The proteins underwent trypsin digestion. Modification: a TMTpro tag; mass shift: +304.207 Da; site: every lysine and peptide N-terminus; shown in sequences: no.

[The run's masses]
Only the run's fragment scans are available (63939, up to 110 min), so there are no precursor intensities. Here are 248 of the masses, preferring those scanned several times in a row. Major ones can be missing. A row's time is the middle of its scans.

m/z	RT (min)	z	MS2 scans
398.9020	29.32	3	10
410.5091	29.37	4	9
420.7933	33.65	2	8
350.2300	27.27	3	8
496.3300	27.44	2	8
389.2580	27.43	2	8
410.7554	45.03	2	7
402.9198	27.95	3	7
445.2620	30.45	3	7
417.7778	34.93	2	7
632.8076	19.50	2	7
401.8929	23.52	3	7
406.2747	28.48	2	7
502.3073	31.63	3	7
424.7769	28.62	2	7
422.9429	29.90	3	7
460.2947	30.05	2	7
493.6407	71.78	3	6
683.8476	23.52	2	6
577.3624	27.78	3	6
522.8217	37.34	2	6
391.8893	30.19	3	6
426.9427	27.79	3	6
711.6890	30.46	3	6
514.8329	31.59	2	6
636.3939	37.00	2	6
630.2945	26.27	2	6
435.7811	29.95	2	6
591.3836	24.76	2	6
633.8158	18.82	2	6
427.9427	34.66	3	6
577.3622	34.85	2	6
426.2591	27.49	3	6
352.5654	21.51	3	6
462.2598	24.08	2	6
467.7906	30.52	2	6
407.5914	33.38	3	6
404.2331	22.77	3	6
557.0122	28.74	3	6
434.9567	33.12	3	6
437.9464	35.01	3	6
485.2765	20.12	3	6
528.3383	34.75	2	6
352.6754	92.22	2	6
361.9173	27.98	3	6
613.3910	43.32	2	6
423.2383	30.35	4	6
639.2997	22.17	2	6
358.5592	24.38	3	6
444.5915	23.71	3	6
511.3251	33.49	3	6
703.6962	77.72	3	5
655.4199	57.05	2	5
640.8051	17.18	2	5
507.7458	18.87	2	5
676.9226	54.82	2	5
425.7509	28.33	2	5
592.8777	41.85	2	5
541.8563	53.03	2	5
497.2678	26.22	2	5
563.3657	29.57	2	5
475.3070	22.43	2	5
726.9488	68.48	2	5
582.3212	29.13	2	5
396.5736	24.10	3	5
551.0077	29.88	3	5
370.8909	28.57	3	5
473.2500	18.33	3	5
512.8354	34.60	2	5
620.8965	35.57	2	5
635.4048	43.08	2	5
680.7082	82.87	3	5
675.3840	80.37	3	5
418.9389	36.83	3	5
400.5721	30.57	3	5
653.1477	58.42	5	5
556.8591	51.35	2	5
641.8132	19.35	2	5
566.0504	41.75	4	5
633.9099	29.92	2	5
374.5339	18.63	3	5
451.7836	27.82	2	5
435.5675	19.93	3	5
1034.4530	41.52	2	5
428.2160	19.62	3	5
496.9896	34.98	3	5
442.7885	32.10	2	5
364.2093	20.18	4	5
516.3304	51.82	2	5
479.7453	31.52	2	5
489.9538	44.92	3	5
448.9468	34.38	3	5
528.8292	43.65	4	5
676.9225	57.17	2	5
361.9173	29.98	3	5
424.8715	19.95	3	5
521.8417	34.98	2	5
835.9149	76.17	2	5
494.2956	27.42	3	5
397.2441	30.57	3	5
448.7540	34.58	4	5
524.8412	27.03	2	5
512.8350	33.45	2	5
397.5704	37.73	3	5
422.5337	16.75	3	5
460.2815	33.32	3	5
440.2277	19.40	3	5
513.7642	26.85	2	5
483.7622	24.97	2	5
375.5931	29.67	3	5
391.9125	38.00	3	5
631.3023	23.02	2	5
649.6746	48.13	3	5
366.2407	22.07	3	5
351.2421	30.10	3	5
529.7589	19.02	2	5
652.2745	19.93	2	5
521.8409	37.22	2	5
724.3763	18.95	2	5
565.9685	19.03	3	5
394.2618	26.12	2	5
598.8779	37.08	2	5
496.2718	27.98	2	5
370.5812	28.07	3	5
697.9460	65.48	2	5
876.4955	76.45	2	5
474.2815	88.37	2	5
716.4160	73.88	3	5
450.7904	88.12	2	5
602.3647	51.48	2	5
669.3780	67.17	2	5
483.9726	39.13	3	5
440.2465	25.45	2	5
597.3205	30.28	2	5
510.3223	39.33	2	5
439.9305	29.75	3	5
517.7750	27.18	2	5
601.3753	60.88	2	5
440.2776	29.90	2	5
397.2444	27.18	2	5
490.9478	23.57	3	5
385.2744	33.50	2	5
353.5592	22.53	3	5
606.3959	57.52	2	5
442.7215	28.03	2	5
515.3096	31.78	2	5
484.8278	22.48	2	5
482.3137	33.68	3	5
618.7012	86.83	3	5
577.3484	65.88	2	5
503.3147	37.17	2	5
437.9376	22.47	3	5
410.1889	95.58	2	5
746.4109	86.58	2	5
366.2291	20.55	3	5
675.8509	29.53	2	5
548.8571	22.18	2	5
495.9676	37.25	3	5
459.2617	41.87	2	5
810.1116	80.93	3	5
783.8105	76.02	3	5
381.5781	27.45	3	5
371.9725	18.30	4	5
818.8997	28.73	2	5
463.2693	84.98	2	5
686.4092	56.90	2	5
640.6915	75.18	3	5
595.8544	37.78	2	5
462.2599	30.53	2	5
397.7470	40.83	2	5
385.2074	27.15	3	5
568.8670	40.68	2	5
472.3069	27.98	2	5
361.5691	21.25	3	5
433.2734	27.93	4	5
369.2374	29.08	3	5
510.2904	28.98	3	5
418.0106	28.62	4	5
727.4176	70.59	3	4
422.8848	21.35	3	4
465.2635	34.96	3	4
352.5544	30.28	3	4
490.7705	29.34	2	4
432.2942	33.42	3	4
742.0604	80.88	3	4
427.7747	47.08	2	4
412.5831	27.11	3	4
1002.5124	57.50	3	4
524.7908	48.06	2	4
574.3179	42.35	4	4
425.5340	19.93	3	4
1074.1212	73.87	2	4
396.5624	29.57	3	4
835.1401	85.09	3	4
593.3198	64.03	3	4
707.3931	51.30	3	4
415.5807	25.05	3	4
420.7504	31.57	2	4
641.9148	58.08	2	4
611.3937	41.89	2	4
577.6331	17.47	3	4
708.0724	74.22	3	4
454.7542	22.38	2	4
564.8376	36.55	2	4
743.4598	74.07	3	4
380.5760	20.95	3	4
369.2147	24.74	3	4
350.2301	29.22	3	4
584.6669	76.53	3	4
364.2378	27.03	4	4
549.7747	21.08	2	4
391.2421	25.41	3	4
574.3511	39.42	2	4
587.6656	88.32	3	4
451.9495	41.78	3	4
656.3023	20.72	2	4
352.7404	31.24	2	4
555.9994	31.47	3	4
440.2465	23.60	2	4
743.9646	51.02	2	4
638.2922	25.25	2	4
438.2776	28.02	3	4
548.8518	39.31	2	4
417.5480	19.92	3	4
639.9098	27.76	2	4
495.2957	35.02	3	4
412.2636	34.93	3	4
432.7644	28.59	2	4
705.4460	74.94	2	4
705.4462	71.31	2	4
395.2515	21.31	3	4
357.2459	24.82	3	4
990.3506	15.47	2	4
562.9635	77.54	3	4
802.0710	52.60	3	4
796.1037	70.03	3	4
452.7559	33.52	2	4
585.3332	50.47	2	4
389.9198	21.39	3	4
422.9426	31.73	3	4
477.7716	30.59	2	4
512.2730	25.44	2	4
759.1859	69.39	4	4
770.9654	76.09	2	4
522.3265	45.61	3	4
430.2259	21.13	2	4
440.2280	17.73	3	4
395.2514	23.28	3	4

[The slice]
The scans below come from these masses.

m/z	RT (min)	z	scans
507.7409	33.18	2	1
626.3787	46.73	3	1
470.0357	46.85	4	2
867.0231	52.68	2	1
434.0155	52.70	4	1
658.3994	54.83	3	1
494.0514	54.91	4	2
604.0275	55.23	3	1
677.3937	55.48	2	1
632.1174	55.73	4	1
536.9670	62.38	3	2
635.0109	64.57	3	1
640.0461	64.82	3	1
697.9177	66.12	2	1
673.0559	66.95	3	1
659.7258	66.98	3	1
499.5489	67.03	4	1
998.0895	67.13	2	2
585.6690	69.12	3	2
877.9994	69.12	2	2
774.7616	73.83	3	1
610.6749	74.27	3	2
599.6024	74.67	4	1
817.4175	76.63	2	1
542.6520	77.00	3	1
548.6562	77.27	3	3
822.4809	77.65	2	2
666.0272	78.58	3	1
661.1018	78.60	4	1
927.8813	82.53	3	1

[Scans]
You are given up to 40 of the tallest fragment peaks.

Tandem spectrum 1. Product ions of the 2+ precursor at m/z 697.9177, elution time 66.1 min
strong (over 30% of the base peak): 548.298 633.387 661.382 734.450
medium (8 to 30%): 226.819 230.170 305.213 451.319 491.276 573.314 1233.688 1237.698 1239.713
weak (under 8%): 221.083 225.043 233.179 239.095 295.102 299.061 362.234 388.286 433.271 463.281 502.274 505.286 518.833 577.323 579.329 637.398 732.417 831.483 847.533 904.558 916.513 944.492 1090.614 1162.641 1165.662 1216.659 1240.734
Ions assigned: y1+ +K 451.319, y2+ +W 637.398, y3+ +P 734.450, y4+ +I 847.533, y5+ +G 904.558, b1+ +G 362.234, b2+ +E 491.276, b3+ +G 548.298, b4+ +I 661.382, a2+ 463.281, a4+ 633.387, intact tag 305.213
Putative peptide: GEGIPWK, 99%

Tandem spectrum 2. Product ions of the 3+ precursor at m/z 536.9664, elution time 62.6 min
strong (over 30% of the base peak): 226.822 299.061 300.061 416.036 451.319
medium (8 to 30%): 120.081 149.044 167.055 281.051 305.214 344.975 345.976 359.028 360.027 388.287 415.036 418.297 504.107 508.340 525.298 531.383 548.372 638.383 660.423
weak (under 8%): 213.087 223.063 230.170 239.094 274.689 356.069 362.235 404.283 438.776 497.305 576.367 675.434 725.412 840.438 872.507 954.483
Ions assigned: y1+ +K 451.319, y2+ +G 508.340, b1+ +G 362.235, b2+ +Y 525.298, b3+ +I 638.383, b4+ +S 725.412, b5+ +D 840.438, b6+ +N 954.483, a2+ 497.305, F immonium 120.081, intact tag 305.214
Putative peptide: GYISDNFGK, 99%

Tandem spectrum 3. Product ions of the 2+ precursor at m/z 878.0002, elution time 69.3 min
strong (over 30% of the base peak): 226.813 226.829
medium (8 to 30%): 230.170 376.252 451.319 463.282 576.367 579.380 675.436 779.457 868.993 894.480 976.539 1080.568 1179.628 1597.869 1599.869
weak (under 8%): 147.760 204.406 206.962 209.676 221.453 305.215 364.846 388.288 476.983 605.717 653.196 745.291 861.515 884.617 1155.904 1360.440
Ions assigned: y1+ +K 451.319, y2+ +Q 579.380, y4+ +EA 779.457, y5+ +D 894.480, y6+ +W 1080.568, y7+ +V 1179.628, b1+ +A 376.252, b2+ +S 463.282, b3+ +L 576.367, b4+ +V 675.436, b5+ +W 861.515, b6+ +D 976.539, parent-H2O++ 868.993, intact tag 305.215
Putative peptide: ASLVWDEAQK, 99%

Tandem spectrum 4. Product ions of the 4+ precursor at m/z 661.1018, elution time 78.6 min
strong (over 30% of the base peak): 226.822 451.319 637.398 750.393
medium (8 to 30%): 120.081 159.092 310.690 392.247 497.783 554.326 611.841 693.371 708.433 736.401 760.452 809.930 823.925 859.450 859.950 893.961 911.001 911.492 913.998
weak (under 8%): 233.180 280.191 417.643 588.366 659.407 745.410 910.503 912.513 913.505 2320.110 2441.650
Ions assigned: y1+ +K 451.319, y2+ +W 637.398, y3+ +A 708.433, b1+ +S 392.247, b3+ +PV 588.366, b4+ +A 659.407, b5+ +T 760.452, b7++ +PH 497.783, b8++ +L 554.326, b9++ +D 611.841, b10++ +Y 693.371, b11++ +N 750.393, b12++ +F 823.925, b13++ +A 859.450, y2-NH3++ 310.690, b14-H2O++ 893.961, F immonium 120.081, W immonium 159.092, b13++ iso1 859.950
Putative peptide: SPVATPHLDYNFASEAWK, 99%

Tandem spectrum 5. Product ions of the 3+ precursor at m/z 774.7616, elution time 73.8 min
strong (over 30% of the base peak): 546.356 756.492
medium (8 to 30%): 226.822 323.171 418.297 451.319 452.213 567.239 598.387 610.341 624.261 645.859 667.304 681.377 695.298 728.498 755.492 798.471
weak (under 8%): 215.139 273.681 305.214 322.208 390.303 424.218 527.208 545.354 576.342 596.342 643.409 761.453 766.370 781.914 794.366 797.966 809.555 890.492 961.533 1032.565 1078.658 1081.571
Ions assigned: y1+ +K 451.319, y2+ +F 598.387, y3+ +Y 761.453, y4+ +E 890.492, y5+ +A 961.533, y6+ +A 1032.565, b2+ +RD 576.342, b8++ 610.341, b9++ +A 645.859, b10++ +A 681.377, intact tag 305.214
Putative peptide: RDPVFATQAAAEYFK, 90%

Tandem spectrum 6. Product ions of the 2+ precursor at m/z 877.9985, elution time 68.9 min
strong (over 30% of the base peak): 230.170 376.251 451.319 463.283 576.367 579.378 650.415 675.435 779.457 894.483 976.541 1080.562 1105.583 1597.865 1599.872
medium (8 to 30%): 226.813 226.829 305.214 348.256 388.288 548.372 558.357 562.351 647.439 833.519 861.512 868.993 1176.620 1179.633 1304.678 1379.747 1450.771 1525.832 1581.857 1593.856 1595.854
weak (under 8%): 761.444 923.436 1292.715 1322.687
The same precursor as scan 3 and at about the same time. Shared peaks include scan 3's b5+, b6+, y1+, y2+, y4+, y5+, y6+ and y7+.
Ions assigned: y1+ +K 451.319, y2+ +Q 579.378, y3+ +A 650.415, y4+ +E 779.457, y5+ +D 894.483, y6+ +W 1080.562, y7+ +V 1179.633, y8+ +L 1292.715, y9+ +S 1379.747, b1+ +A 376.251, b2+ +S 463.283, b3+ +L 576.367, b4+ +V 675.435, b5+ +W 861.512, b6+ +D 976.541, b7+ +E 1105.583, b8+ +A 1176.620, b9+ +Q 1304.678, y2-NH3+ 562.351, y4-H2O+ 761.444, b3-H2O+ 558.357, a1+ 348.256, a3+ 548.372, a4+ 647.439, a5+ 833.519, parent-H2O++ 868.993, intact tag 305.214
Putative peptide: ASLVWDEAQK, 99%

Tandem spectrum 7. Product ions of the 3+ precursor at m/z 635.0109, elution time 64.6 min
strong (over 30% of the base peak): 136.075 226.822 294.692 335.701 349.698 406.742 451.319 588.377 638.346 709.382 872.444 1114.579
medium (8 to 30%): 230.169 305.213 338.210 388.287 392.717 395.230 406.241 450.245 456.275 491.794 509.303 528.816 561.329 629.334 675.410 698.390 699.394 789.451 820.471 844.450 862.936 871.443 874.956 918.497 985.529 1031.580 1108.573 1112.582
Ions assigned: y1+ +K 451.319, y2+ +H 588.377, y2++ 294.692, y3+ +S 675.410, y3++ 338.210, y4+ +N 789.451, y4++ 395.230, y5+ +E 918.497, y6+ +L 1031.580, b2+ +GF 509.303, b3+ +E 638.346, b4+ +A 709.382, b5+ +Y 872.444, b6+ +L 985.529, b7+ +E 1114.579, a5+ 844.450, parent-NH3+++ 629.334, Y immonium 136.075, intact tag 305.213
Putative peptide: GFEAYLENSHK, 99%

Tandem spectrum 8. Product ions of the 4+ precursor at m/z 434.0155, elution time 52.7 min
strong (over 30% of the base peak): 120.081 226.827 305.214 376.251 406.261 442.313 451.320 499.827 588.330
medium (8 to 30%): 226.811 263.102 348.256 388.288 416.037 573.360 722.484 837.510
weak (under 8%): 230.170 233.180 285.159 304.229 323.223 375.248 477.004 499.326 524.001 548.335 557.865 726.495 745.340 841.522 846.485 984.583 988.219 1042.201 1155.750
Ions assigned: y1+ +K 451.320, y2++ +K 442.313, y3++ +D 499.827, y4++ +F 573.360, b1+ +A 376.251, b3+ +PD 588.330, a1+ 348.256, int. DF 263.102, int. DK 548.335, F immonium 120.081, intact tag 305.214
Putative peptide: APDFDKK, 99%

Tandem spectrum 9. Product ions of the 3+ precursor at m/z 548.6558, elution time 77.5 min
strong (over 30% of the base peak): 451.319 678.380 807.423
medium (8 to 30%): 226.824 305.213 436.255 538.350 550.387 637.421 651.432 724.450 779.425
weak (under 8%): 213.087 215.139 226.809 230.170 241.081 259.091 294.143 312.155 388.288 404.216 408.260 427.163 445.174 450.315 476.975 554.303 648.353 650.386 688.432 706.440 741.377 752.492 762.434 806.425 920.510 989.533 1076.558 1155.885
Ions assigned: y1+ +K 451.319, y2+ +V 550.387, y3+ +S 637.421, y4+ +S 724.450, b1+ +M 436.255, b3+ +LE 678.380, b4+ +E 807.423, b5+ +I 920.510, y4-H2O+ 706.440, b6-H2O+ 989.533, b7-H2O+ 1076.558, a1+ 408.260, a3+ 650.386, a4+ 779.425, int. EE-H2O 241.081, int. EE 259.091, intact tag 305.213
Putative peptide: MLEEISSVK, 99%

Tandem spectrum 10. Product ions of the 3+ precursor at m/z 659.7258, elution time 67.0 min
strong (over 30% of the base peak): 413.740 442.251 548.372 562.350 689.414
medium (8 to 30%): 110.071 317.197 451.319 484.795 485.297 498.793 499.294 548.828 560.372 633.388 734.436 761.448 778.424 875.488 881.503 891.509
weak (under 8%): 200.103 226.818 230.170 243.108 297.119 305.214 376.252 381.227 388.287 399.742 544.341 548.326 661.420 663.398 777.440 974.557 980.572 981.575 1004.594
Ions assigned: y1+ +K 451.319, y3+ +ET[-18.0106] 663.398, y4+ +N 777.440, b1+ +A 376.252, b3+ +SV 562.350, b4+ +A 633.388, b5+ +Q 761.448, b6+ +N 875.488, b7+ +V 974.557, b3-H2O+ 544.341, intact tag 305.214
Putative peptide: ASVAQNVILNET[-18.0106]K, 50%; or ASVAQNVILNE[-18.0106]TK, 30%
Too few site-determining ions to place the modification firmly.

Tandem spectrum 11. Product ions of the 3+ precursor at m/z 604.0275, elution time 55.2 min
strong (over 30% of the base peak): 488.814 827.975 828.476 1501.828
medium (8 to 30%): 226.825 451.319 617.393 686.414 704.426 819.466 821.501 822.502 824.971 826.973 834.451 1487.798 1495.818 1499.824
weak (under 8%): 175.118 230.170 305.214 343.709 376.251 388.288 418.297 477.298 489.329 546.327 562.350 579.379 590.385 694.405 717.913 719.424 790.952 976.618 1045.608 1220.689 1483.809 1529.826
Ions assigned: y1+ +R 175.118, y6+ 976.618, y6++ 488.814, y7++ +D 546.327, y8+ +E 1220.689, y10++ +TL 717.913, b1+ +A 376.251, b2+ +T 477.298, b3+ +L 590.385, b4+ +E 719.424, b5+ +D 834.451, intact tag 305.214
Putative peptide: ATLEDLGQAKR, 99%

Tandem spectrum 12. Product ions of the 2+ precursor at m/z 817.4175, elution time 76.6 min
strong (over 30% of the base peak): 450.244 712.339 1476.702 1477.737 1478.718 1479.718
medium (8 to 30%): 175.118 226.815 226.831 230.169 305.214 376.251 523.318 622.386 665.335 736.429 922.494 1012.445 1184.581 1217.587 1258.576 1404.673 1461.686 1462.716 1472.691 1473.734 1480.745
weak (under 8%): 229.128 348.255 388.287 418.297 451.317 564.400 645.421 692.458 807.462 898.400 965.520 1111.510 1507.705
Ions assigned: y1+ +R 175.118, y4+ +GFA 450.244, y6+ +FD 712.339, y8+ +AD 898.400, y9+ +N 1012.445, y10+ +V 1111.510, y11+ +F 1258.576, b1+ +A 376.251, b2+ +F 523.318, b3+ +V 622.386, b4+ +N 736.429, b5+ +A 807.462, b6+ +D 922.494, b8+ +FD 1184.581, y2-NH3+ 229.128, a1+ 348.255, intact tag 305.214
Putative peptide: AFVNADFDGFAR, 99%

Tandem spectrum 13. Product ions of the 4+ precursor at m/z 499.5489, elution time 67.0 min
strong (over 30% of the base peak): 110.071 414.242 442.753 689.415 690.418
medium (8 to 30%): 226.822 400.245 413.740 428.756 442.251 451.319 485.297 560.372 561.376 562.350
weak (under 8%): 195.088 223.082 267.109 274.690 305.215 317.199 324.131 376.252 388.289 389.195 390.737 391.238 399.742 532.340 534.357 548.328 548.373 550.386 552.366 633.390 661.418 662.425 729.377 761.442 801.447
Ions assigned: y1+ +K 451.319, y2+ +T 552.366, b1+ +A 376.252, b3+ +SV 562.350, b4+ +A 633.390, b5+ +Q 761.442, a3+ 534.357, intact tag 305.215
Putative peptide: ASVAQNVILNETK, 90%

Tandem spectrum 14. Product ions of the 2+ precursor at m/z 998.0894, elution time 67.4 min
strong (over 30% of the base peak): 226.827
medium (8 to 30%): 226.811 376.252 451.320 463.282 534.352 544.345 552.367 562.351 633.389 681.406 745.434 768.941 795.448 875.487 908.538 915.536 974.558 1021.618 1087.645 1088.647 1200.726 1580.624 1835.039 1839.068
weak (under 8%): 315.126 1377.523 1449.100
The same neutral mass as scan 13, at another charge and at about the same time. The peaks in common include that scan's b1+, b3+, b4+, y1+ and y2+.
Ions assigned: y1+ +K 451.320, y2+ +T 552.367, y3+ +E 681.406, y4+ +N 795.448, y5+ +L 908.538, y6+ +I 1021.618, b1+ +A 376.252, b2+ +S 463.282, b3+ +V 562.351, b4+ +A 633.389, b6+ +QN 875.487, b7+ +V 974.558, b8+ +I 1087.645, b9+ +L 1200.726, b3-H2O+ 544.345, a3+ 534.352, b8+ iso1 1088.647
Putative peptide: ASVAQNVILNETK, 99%

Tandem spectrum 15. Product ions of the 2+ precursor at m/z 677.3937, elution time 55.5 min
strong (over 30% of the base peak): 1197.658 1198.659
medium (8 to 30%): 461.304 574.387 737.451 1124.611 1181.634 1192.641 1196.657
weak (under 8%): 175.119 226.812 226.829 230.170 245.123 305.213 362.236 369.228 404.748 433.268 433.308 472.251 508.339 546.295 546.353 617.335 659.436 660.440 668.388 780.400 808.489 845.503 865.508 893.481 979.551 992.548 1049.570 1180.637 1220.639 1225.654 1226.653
Ions assigned: y1+ +R 175.119, y5+ 546.295, y6+ +A 617.335, y7+ +Y 780.400, y8+ +I 893.481, y9+ +V 992.548, b1+ +G 362.236, b2+ +V 461.304, b3+ +I 574.387, b4+ +Y 737.451, b5+ +A 808.489, b6+ +G 865.508, b7+ +N 979.551, y2-NH3+ 245.123, y4-NH3+ 472.251, a2+ 433.308, parent-H2O++ 668.388, intact tag 305.213
Putative peptide: GVIYAGNLSR, 99%

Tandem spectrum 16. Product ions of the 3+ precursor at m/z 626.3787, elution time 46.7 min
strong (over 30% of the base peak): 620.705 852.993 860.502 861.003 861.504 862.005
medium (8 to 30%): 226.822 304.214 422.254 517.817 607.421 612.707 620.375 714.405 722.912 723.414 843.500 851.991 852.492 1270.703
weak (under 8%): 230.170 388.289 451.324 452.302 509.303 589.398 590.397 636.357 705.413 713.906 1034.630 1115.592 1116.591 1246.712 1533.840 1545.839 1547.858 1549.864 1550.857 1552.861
Ions assigned: y1+ +K 451.324, y2+ +R 607.421, y2++ 304.214, y6+ 1034.630, y6++ 517.817, y8+ +PD 1246.712, b5+ 843.500, b5++ 422.254, b9+ 1270.703, b10++ +R 713.906, y2-NH3+ 590.397, y6-NH3++ 509.303, parent-H2O+++ 620.375, parent-NH3+++ 620.705, b10++ iso1 714.405
Putative peptide: GIRPDQALDRK, 90%

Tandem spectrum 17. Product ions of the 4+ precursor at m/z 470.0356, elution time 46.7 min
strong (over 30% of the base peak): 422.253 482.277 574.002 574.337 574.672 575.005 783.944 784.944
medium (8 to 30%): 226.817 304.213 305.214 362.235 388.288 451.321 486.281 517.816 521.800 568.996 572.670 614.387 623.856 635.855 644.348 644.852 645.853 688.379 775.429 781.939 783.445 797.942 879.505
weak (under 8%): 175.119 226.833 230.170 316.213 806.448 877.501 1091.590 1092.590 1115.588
The same neutral mass as scan 16, in a different charge state and at about the same time. The peaks in common include scan 16's b5++, y1+, y2++ and y6++.
Ions assigned: y1+ +K 451.321, y2++ +R 304.213, y6++ 517.816, y8++ +PD 623.856, b1+ +G 362.235, b3++ +IR 316.213, b5++ +PD 422.253, b6++ +Q 486.281, b7++ +A 521.800, b9++ +LD 635.855, b3-NH3+ 614.387, intact tag 305.214
Putative peptide: GIRPDQALDRK, 99%

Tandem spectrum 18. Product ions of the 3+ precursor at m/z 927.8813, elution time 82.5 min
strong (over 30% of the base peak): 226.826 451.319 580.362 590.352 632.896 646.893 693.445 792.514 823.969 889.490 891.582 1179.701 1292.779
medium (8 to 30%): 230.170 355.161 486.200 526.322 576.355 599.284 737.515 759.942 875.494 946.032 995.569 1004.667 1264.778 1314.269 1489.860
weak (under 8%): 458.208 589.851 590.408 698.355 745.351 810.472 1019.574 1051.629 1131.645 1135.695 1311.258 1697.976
Ions assigned: y1+ +K 451.319, y2+ +E 580.362, y3+ +L 693.445, y4+ +V 792.514, y5+ +V 891.582, y6+ +I 1004.667, y10+ 1489.860, b1+ +K 737.515, b4+ +QGE 1051.629, b4++ 526.322, b5+ +Q 1179.701, b5++ 590.352, b6+ +I 1292.779, b6++ 646.893, b8++ +PE 759.942, b9++ +Q 823.969, b10++ +M 889.490, b11++ +I 946.032, b12++ +V 995.569, a6+ 1264.778, int. PEQ 355.161, int. PEQM 486.200, int. PEQMI 599.284, int. PEQMIV 698.355
Putative peptide: KQGEQIPEQMIVVLEK, 99%

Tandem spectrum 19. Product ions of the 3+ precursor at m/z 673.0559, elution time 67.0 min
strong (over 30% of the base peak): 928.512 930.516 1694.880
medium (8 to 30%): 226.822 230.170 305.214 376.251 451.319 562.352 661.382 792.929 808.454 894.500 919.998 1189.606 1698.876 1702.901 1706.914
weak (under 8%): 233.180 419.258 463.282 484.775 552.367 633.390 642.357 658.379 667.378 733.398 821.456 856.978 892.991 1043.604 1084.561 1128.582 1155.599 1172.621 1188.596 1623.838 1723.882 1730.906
Compared with scan 13, the neutral mass is about 21.98 Da heavier. Shared peaks include scan 13's b1+, b3+, b4+, y1+ and y2+.
Ions assigned: y1+ +K 451.319, y2+ +T 552.367, y5+ +LNE[+21.9819] 930.516, y6+ +I 1043.604, y12++ 821.456, b1+ +A 376.251, b2+ +S 463.282, b3+ +V 562.352, b4+ +A 633.390, parent-NH3+++ 667.378, intact tag 305.214
Putative peptide: ASVAQNVILNETK + a sodium ion in place of a proton (+21.982 Da) (site open), 90%

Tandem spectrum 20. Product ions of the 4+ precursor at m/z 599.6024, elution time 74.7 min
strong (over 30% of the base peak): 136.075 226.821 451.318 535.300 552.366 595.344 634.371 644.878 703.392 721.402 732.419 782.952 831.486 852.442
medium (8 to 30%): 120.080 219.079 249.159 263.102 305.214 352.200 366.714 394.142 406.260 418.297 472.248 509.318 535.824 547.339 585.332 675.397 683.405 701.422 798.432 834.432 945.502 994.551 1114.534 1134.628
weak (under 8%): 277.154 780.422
Ions assigned: y4+ 472.248, y5+ +L 585.332, y6++ +K 509.318, y8++ +GD 595.344, y9++ +V 644.878, y10++ +L 701.422, y11++ +Y 782.952, b1+ +I 418.297, b2+ +E 547.339, b3+ +Q 675.397, b4+ +G 732.419, b5+ +V 831.486, b6+ +Y 994.551, Y immonium 136.075, intact tag 305.214
Putative peptide: IEQGVYLVGDKLPAER, 99%

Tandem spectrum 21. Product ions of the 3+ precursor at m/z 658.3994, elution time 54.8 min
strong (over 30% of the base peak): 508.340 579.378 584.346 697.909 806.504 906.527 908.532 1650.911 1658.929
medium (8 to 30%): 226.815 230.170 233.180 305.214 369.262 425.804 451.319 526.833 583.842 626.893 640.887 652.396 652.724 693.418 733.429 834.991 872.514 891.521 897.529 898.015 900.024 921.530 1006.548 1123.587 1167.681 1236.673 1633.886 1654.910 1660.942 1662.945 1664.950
Ions assigned: y1+ +K 451.319, y2+ +G 508.340, y3+ +A 579.378, y4+ +N 693.418, y5+ +L 806.504, y6+ +D 921.530, y8+ +SD 1123.587, y9+ +L 1236.673, b1++ +K 369.262, b2++ +L 425.804, b4++ +SD 526.833, b5+ +D 1167.681, b5++ 584.346, b6++ +L 640.887, b7++ +N 697.909, b8++ +A 733.429, parent-H2O+++ 652.396, parent-NH3+++ 652.724, intact tag 305.214
Putative peptide: KLSDDLNAGK, 99%

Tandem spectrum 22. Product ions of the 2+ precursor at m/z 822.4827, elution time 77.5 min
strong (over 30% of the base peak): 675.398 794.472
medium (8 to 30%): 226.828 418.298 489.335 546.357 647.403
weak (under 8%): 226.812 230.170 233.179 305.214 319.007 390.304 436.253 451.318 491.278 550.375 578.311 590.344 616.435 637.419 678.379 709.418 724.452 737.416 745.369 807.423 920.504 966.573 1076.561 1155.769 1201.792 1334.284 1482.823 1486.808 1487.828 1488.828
The same neutral mass as scan 9, at another charge and at about the same time. The peaks in common include scan 9's b1+, b3+, b4+, b5+, y1+, y3+ and y4+.
Ions assigned: y1+ +K 451.318, y3+ +SV 637.419, y4+ +S 724.452, y6+ +EI 966.573, b1+ +M 436.253, b3+ +LE 678.379, b4+ +E 807.423, b5+ +I 920.504, b7-H2O+ 1076.561, intact tag 305.214
Putative peptide: MLEEISSVK, 90%

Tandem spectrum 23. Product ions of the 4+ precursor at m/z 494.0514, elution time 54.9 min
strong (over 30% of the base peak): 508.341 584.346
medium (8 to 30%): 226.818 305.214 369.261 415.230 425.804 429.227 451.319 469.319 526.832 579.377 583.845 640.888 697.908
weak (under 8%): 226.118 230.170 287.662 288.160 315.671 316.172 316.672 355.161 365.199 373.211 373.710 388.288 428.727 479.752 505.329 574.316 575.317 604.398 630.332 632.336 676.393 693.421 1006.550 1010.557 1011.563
The same neutral mass as scan 21, in a different charge state and at about the same time. Recurring here: that scan's b4++, b5++, b6++, b7++, y1+, y2+, y3+ and y4+.
Ions assigned: y1+ +K 451.319, y2+ +G 508.341, y3+ +A 579.377, y4+ +N 693.421, b1++ +K 369.261, b2++ +L 425.804, b3++ +S 469.319, b4++ +D 526.832, b5++ +D 584.346, b6++ +L 640.888, b7++ +N 697.908, y4-NH3+ 676.393, intact tag 305.214
Putative peptide: KLSDDLNAGK, 99%

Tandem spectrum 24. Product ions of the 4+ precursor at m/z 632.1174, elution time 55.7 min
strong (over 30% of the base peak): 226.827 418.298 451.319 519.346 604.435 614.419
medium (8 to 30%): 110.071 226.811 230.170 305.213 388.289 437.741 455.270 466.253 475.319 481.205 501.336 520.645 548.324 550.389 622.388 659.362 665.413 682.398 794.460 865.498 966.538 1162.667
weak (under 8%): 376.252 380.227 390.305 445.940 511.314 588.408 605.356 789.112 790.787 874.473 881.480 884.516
Ions assigned: y1+ +K 451.319, y2+ +V 550.389, y3+ +D 665.413, y4+ +E 794.460, y5+ +A 865.498, y6+ +T 966.538, y8+ +PV 1162.667, b1+ +A 376.252, b2+ +V 475.319, b3+ +F 622.388, b4++ +H 380.227, b5+ +D 874.473, b5++ 437.741, b6++ +G 466.253, b7++ +K 682.398, b7+++ 455.270, b9+++ +PV 520.645, b13+++ 659.362, int. DGK 605.356, H immonium 110.071, intact tag 305.213
Putative peptide: AVFHDGKPVTAEDVK, 99%

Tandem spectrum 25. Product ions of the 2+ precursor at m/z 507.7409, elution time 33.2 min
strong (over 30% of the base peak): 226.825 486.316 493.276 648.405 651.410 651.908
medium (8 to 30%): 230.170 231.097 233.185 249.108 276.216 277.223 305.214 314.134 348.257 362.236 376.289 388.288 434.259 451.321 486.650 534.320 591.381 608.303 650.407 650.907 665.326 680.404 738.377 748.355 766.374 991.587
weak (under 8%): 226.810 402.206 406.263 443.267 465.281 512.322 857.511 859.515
Ions assigned: y2+ +TE 249.108, b1+ +G 362.236, b2+ +M 493.276, b3+ +N[+0.9840] 608.303, b4+ +G 665.326, b5+ +T 766.374, y2-H2O+ 231.097, b5-H2O+ 748.355, a2+ 465.281, a5+ 738.377, intact tag 305.214
Putative peptide: GMN[+0.9840]GTTE, 99%

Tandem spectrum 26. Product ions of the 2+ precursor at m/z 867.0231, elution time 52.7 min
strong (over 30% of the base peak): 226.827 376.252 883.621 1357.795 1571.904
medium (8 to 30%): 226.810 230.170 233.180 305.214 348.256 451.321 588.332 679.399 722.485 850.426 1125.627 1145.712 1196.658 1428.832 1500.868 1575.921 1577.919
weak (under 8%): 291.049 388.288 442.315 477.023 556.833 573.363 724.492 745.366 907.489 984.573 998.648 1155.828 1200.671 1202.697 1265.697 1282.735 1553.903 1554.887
Same neutral mass as scan 8, at another charge and at about the same time. Shared peaks include that scan's b1+, b3+, y1+ and y4++.
Ions assigned: y1+ +K 451.321, y2+ +K 883.621, y3+ +D 998.648, y4+ +F 1145.712, y4++ 573.363, y6+ +PD 1357.795, y6++ 679.399, b1+ +A 376.252, b3+ +PD 588.332, b5+ +FD 850.426, b6+ +K 1282.735, b6-NH3+ 1265.697, a1+ 348.256, int. PDFDK 907.489, intact tag 305.214
Putative peptide: APDFDKK, 99%

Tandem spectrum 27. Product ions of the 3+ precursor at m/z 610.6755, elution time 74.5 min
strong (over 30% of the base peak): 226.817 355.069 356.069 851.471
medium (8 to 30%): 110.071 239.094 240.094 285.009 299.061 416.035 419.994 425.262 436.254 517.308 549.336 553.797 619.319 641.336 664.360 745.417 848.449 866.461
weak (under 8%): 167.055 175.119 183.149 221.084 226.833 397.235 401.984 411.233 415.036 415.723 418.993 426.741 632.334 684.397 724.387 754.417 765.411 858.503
Ions assigned: y1+ +R 175.119, y3+ +IH 425.262, y5+ +TD 641.336, y6+ +L 754.417, y7+ +P 851.471, b1+ +M 436.254, b2+ +I 549.336, b3+ +D 664.360, b4+ +T 765.411, b5+ +T 866.461, y11-H2O++ 632.334, b5-H2O+ 848.449, H immonium 110.071
Putative peptide: MIDTTLPLTDIHR, 99%
Likely interfering peptide: EHIHIDGMPLHIIDTAGLR, charge 4, m/z 611.34; its peaks: y5+ 517.308, b3+ 684.397, y7+ 745.417, y8+ 858.503

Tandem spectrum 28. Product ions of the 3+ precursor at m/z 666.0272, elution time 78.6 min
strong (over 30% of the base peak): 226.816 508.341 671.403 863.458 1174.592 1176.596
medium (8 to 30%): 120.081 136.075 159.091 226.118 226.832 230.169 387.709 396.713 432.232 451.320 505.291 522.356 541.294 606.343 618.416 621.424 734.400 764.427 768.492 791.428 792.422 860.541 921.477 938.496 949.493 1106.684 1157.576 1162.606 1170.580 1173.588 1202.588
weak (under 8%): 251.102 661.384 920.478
Ions assigned: y1+ +K 451.320, y2+ +G 508.341, y3+ +Y 671.403, y5+ +DY 949.493, b2+ +AE 505.291, b3+ +T 606.343, b4+ +W 792.422, b5+ +A 863.458, b8+ +LAD 1162.606, a4+ 764.427, Y immonium 136.075, W immonium 159.091
Putative peptide: AETWALADYYGK, 99%

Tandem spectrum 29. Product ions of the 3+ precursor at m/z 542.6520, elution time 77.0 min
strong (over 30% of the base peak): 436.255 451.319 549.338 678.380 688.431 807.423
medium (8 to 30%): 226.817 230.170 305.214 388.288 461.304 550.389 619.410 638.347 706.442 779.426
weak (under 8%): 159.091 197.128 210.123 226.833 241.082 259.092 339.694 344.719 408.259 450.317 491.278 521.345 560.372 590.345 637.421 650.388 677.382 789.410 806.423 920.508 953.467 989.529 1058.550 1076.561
Relative to scan 9, the neutral mass is about 18.01 Da lighter. Shared peaks include scan 9's b1+, b3+, b4+, b5+, y1+, y2+ and y3+. Shifted by that mass: scan 9's y4+ to 706.442.
Ions assigned: y1+ +K 451.319, y2+ +V 550.389, y3+ +S 637.421, y4+ +S[-18.0106] 706.442, b1+ +M 436.255, b2+ +L 549.338, b3+ +E 678.380, b4+ +E 807.423, b5+ +I 920.508, b6+ +S[-18.0106] 989.529, b7+ +S 1076.561, y3-H2O+ 619.410, y4-H2O+ 688.431, y4-H2O++ 344.719, b4-H2O+ 789.410, b7-H2O+ 1058.550, a1+ 408.259, a2+ 521.345, a3+ 650.388, a4+ 779.426, int. EE-H2O 241.082, int. EE 259.092, intact tag 305.214
Putative peptide: MLEEIS[-18.0106]SVK, 85%; or MLEEISS[-18.0106]VK, 5%
Too few site-determining ions to place the modification firmly.

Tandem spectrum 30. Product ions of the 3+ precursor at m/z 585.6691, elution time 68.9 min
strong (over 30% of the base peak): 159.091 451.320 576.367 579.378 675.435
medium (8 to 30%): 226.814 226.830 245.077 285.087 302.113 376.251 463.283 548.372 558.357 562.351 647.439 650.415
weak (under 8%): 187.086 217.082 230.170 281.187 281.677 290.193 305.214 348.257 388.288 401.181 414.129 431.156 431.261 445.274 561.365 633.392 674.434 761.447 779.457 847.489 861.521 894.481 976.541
Same neutral mass as scan 3, at another charge and at about the same time. Shared peaks include that scan's b3+, b4+, b5+, b6+, y1+, y2+, y4+ and y5+.
Ions assigned: y1+ +K 451.320, y2+ +Q 579.378, y2++ 290.193, y3+ +A 650.415, y4+ +E 779.457, y5+ +D 894.481, b1+ +A 376.251, b2+ +S 463.283, b3+ +L 576.367, b4+ +V 675.435, b5+ +W 861.521, b6+ +D 976.541, y2-H2O+ 561.365, y2-NH3+ 562.351, y2-NH3++ 281.677, y3-NH3+ 633.392, y4-H2O+ 761.447, b2-H2O+ 445.274, b3-H2O+ 558.357, a1+ 348.257, a3+ 548.372, a4+ 647.439, int. DE-CO 217.082, int. DE 245.077, int. WD 302.113, int. VWD 401.181, int. WDE 431.156, W immonium 159.091, intact tag 305.214
Putative peptide: ASLVWDEAQK, 99%

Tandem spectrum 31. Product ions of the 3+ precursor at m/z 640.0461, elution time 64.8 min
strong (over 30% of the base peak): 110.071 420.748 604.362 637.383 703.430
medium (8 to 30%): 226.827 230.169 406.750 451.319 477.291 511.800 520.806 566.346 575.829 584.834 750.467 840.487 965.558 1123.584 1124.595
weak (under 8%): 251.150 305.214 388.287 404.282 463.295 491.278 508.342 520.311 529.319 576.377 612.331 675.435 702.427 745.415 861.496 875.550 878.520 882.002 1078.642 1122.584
Ions assigned: y1+ +K 451.319, y2+ +D 566.346, y3+ +A 637.383, y4+ +I 750.467, y5+ +Q 878.520, y6+ +S 965.558, y7+ +I 1078.642, b2+ +EG 491.278, b3+ +L 604.362, b4+ +V 703.430, b5+ +H 840.487, b5++ 420.748, b6++ +I 477.291, b7++ +S 520.806, b8++ +Q 584.834, y5-NH3+ 861.496, b7-H2O++ 511.800, b8-H2O++ 575.829, a4+ 675.435, int. HI 251.150, H immonium 110.071, intact tag 305.214
Putative peptide: EGLVHISQIADK, 99%

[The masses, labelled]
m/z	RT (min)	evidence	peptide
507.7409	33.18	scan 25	GMN[+0.9840]GTTE
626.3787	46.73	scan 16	GIRPDQALDRK
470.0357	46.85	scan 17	GIRPDQALDRK
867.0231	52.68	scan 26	APDFDKK
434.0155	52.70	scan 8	APDFDKK
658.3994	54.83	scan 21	KLSDDLNAGK
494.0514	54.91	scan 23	KLSDDLNAGK
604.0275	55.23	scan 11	ATLEDLGQAKR
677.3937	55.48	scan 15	GVIYAGNLSR
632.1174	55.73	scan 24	AVFHDGKPVTAEDVK
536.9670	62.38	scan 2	GYISDNFGK
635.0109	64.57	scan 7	GFEAYLENSHK
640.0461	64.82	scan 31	EGLVHISQIADK
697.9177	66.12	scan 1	GEGIPWK
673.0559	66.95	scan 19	ASVAQNVILNETK + a sodium ion in place of a proton (+21.982 Da) (site open)
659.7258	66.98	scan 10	ASVAQNVILNET[-18.0106]K (only a guess)
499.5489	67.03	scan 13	ASVAQNVILNETK
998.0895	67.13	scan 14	ASVAQNVILNETK
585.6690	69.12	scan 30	ASLVWDEAQK
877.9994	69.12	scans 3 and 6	ASLVWDEAQK
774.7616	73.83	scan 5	RDPVFATQAAAEYFK
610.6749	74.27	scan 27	MIDTTLPLTDIHR
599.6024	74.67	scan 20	IEQGVYLVGDKLPAER
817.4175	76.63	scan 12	AFVNADFDGFAR
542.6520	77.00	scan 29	MLEEIS[-18.0106]SVK (site uncertain)
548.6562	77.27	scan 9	MLEEISSVK
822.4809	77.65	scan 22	MLEEISSVK
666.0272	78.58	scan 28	AETWALADYYGK
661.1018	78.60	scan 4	SPVATPHLDYNFASEAWK
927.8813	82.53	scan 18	KQGEQIPEQMIVVLEK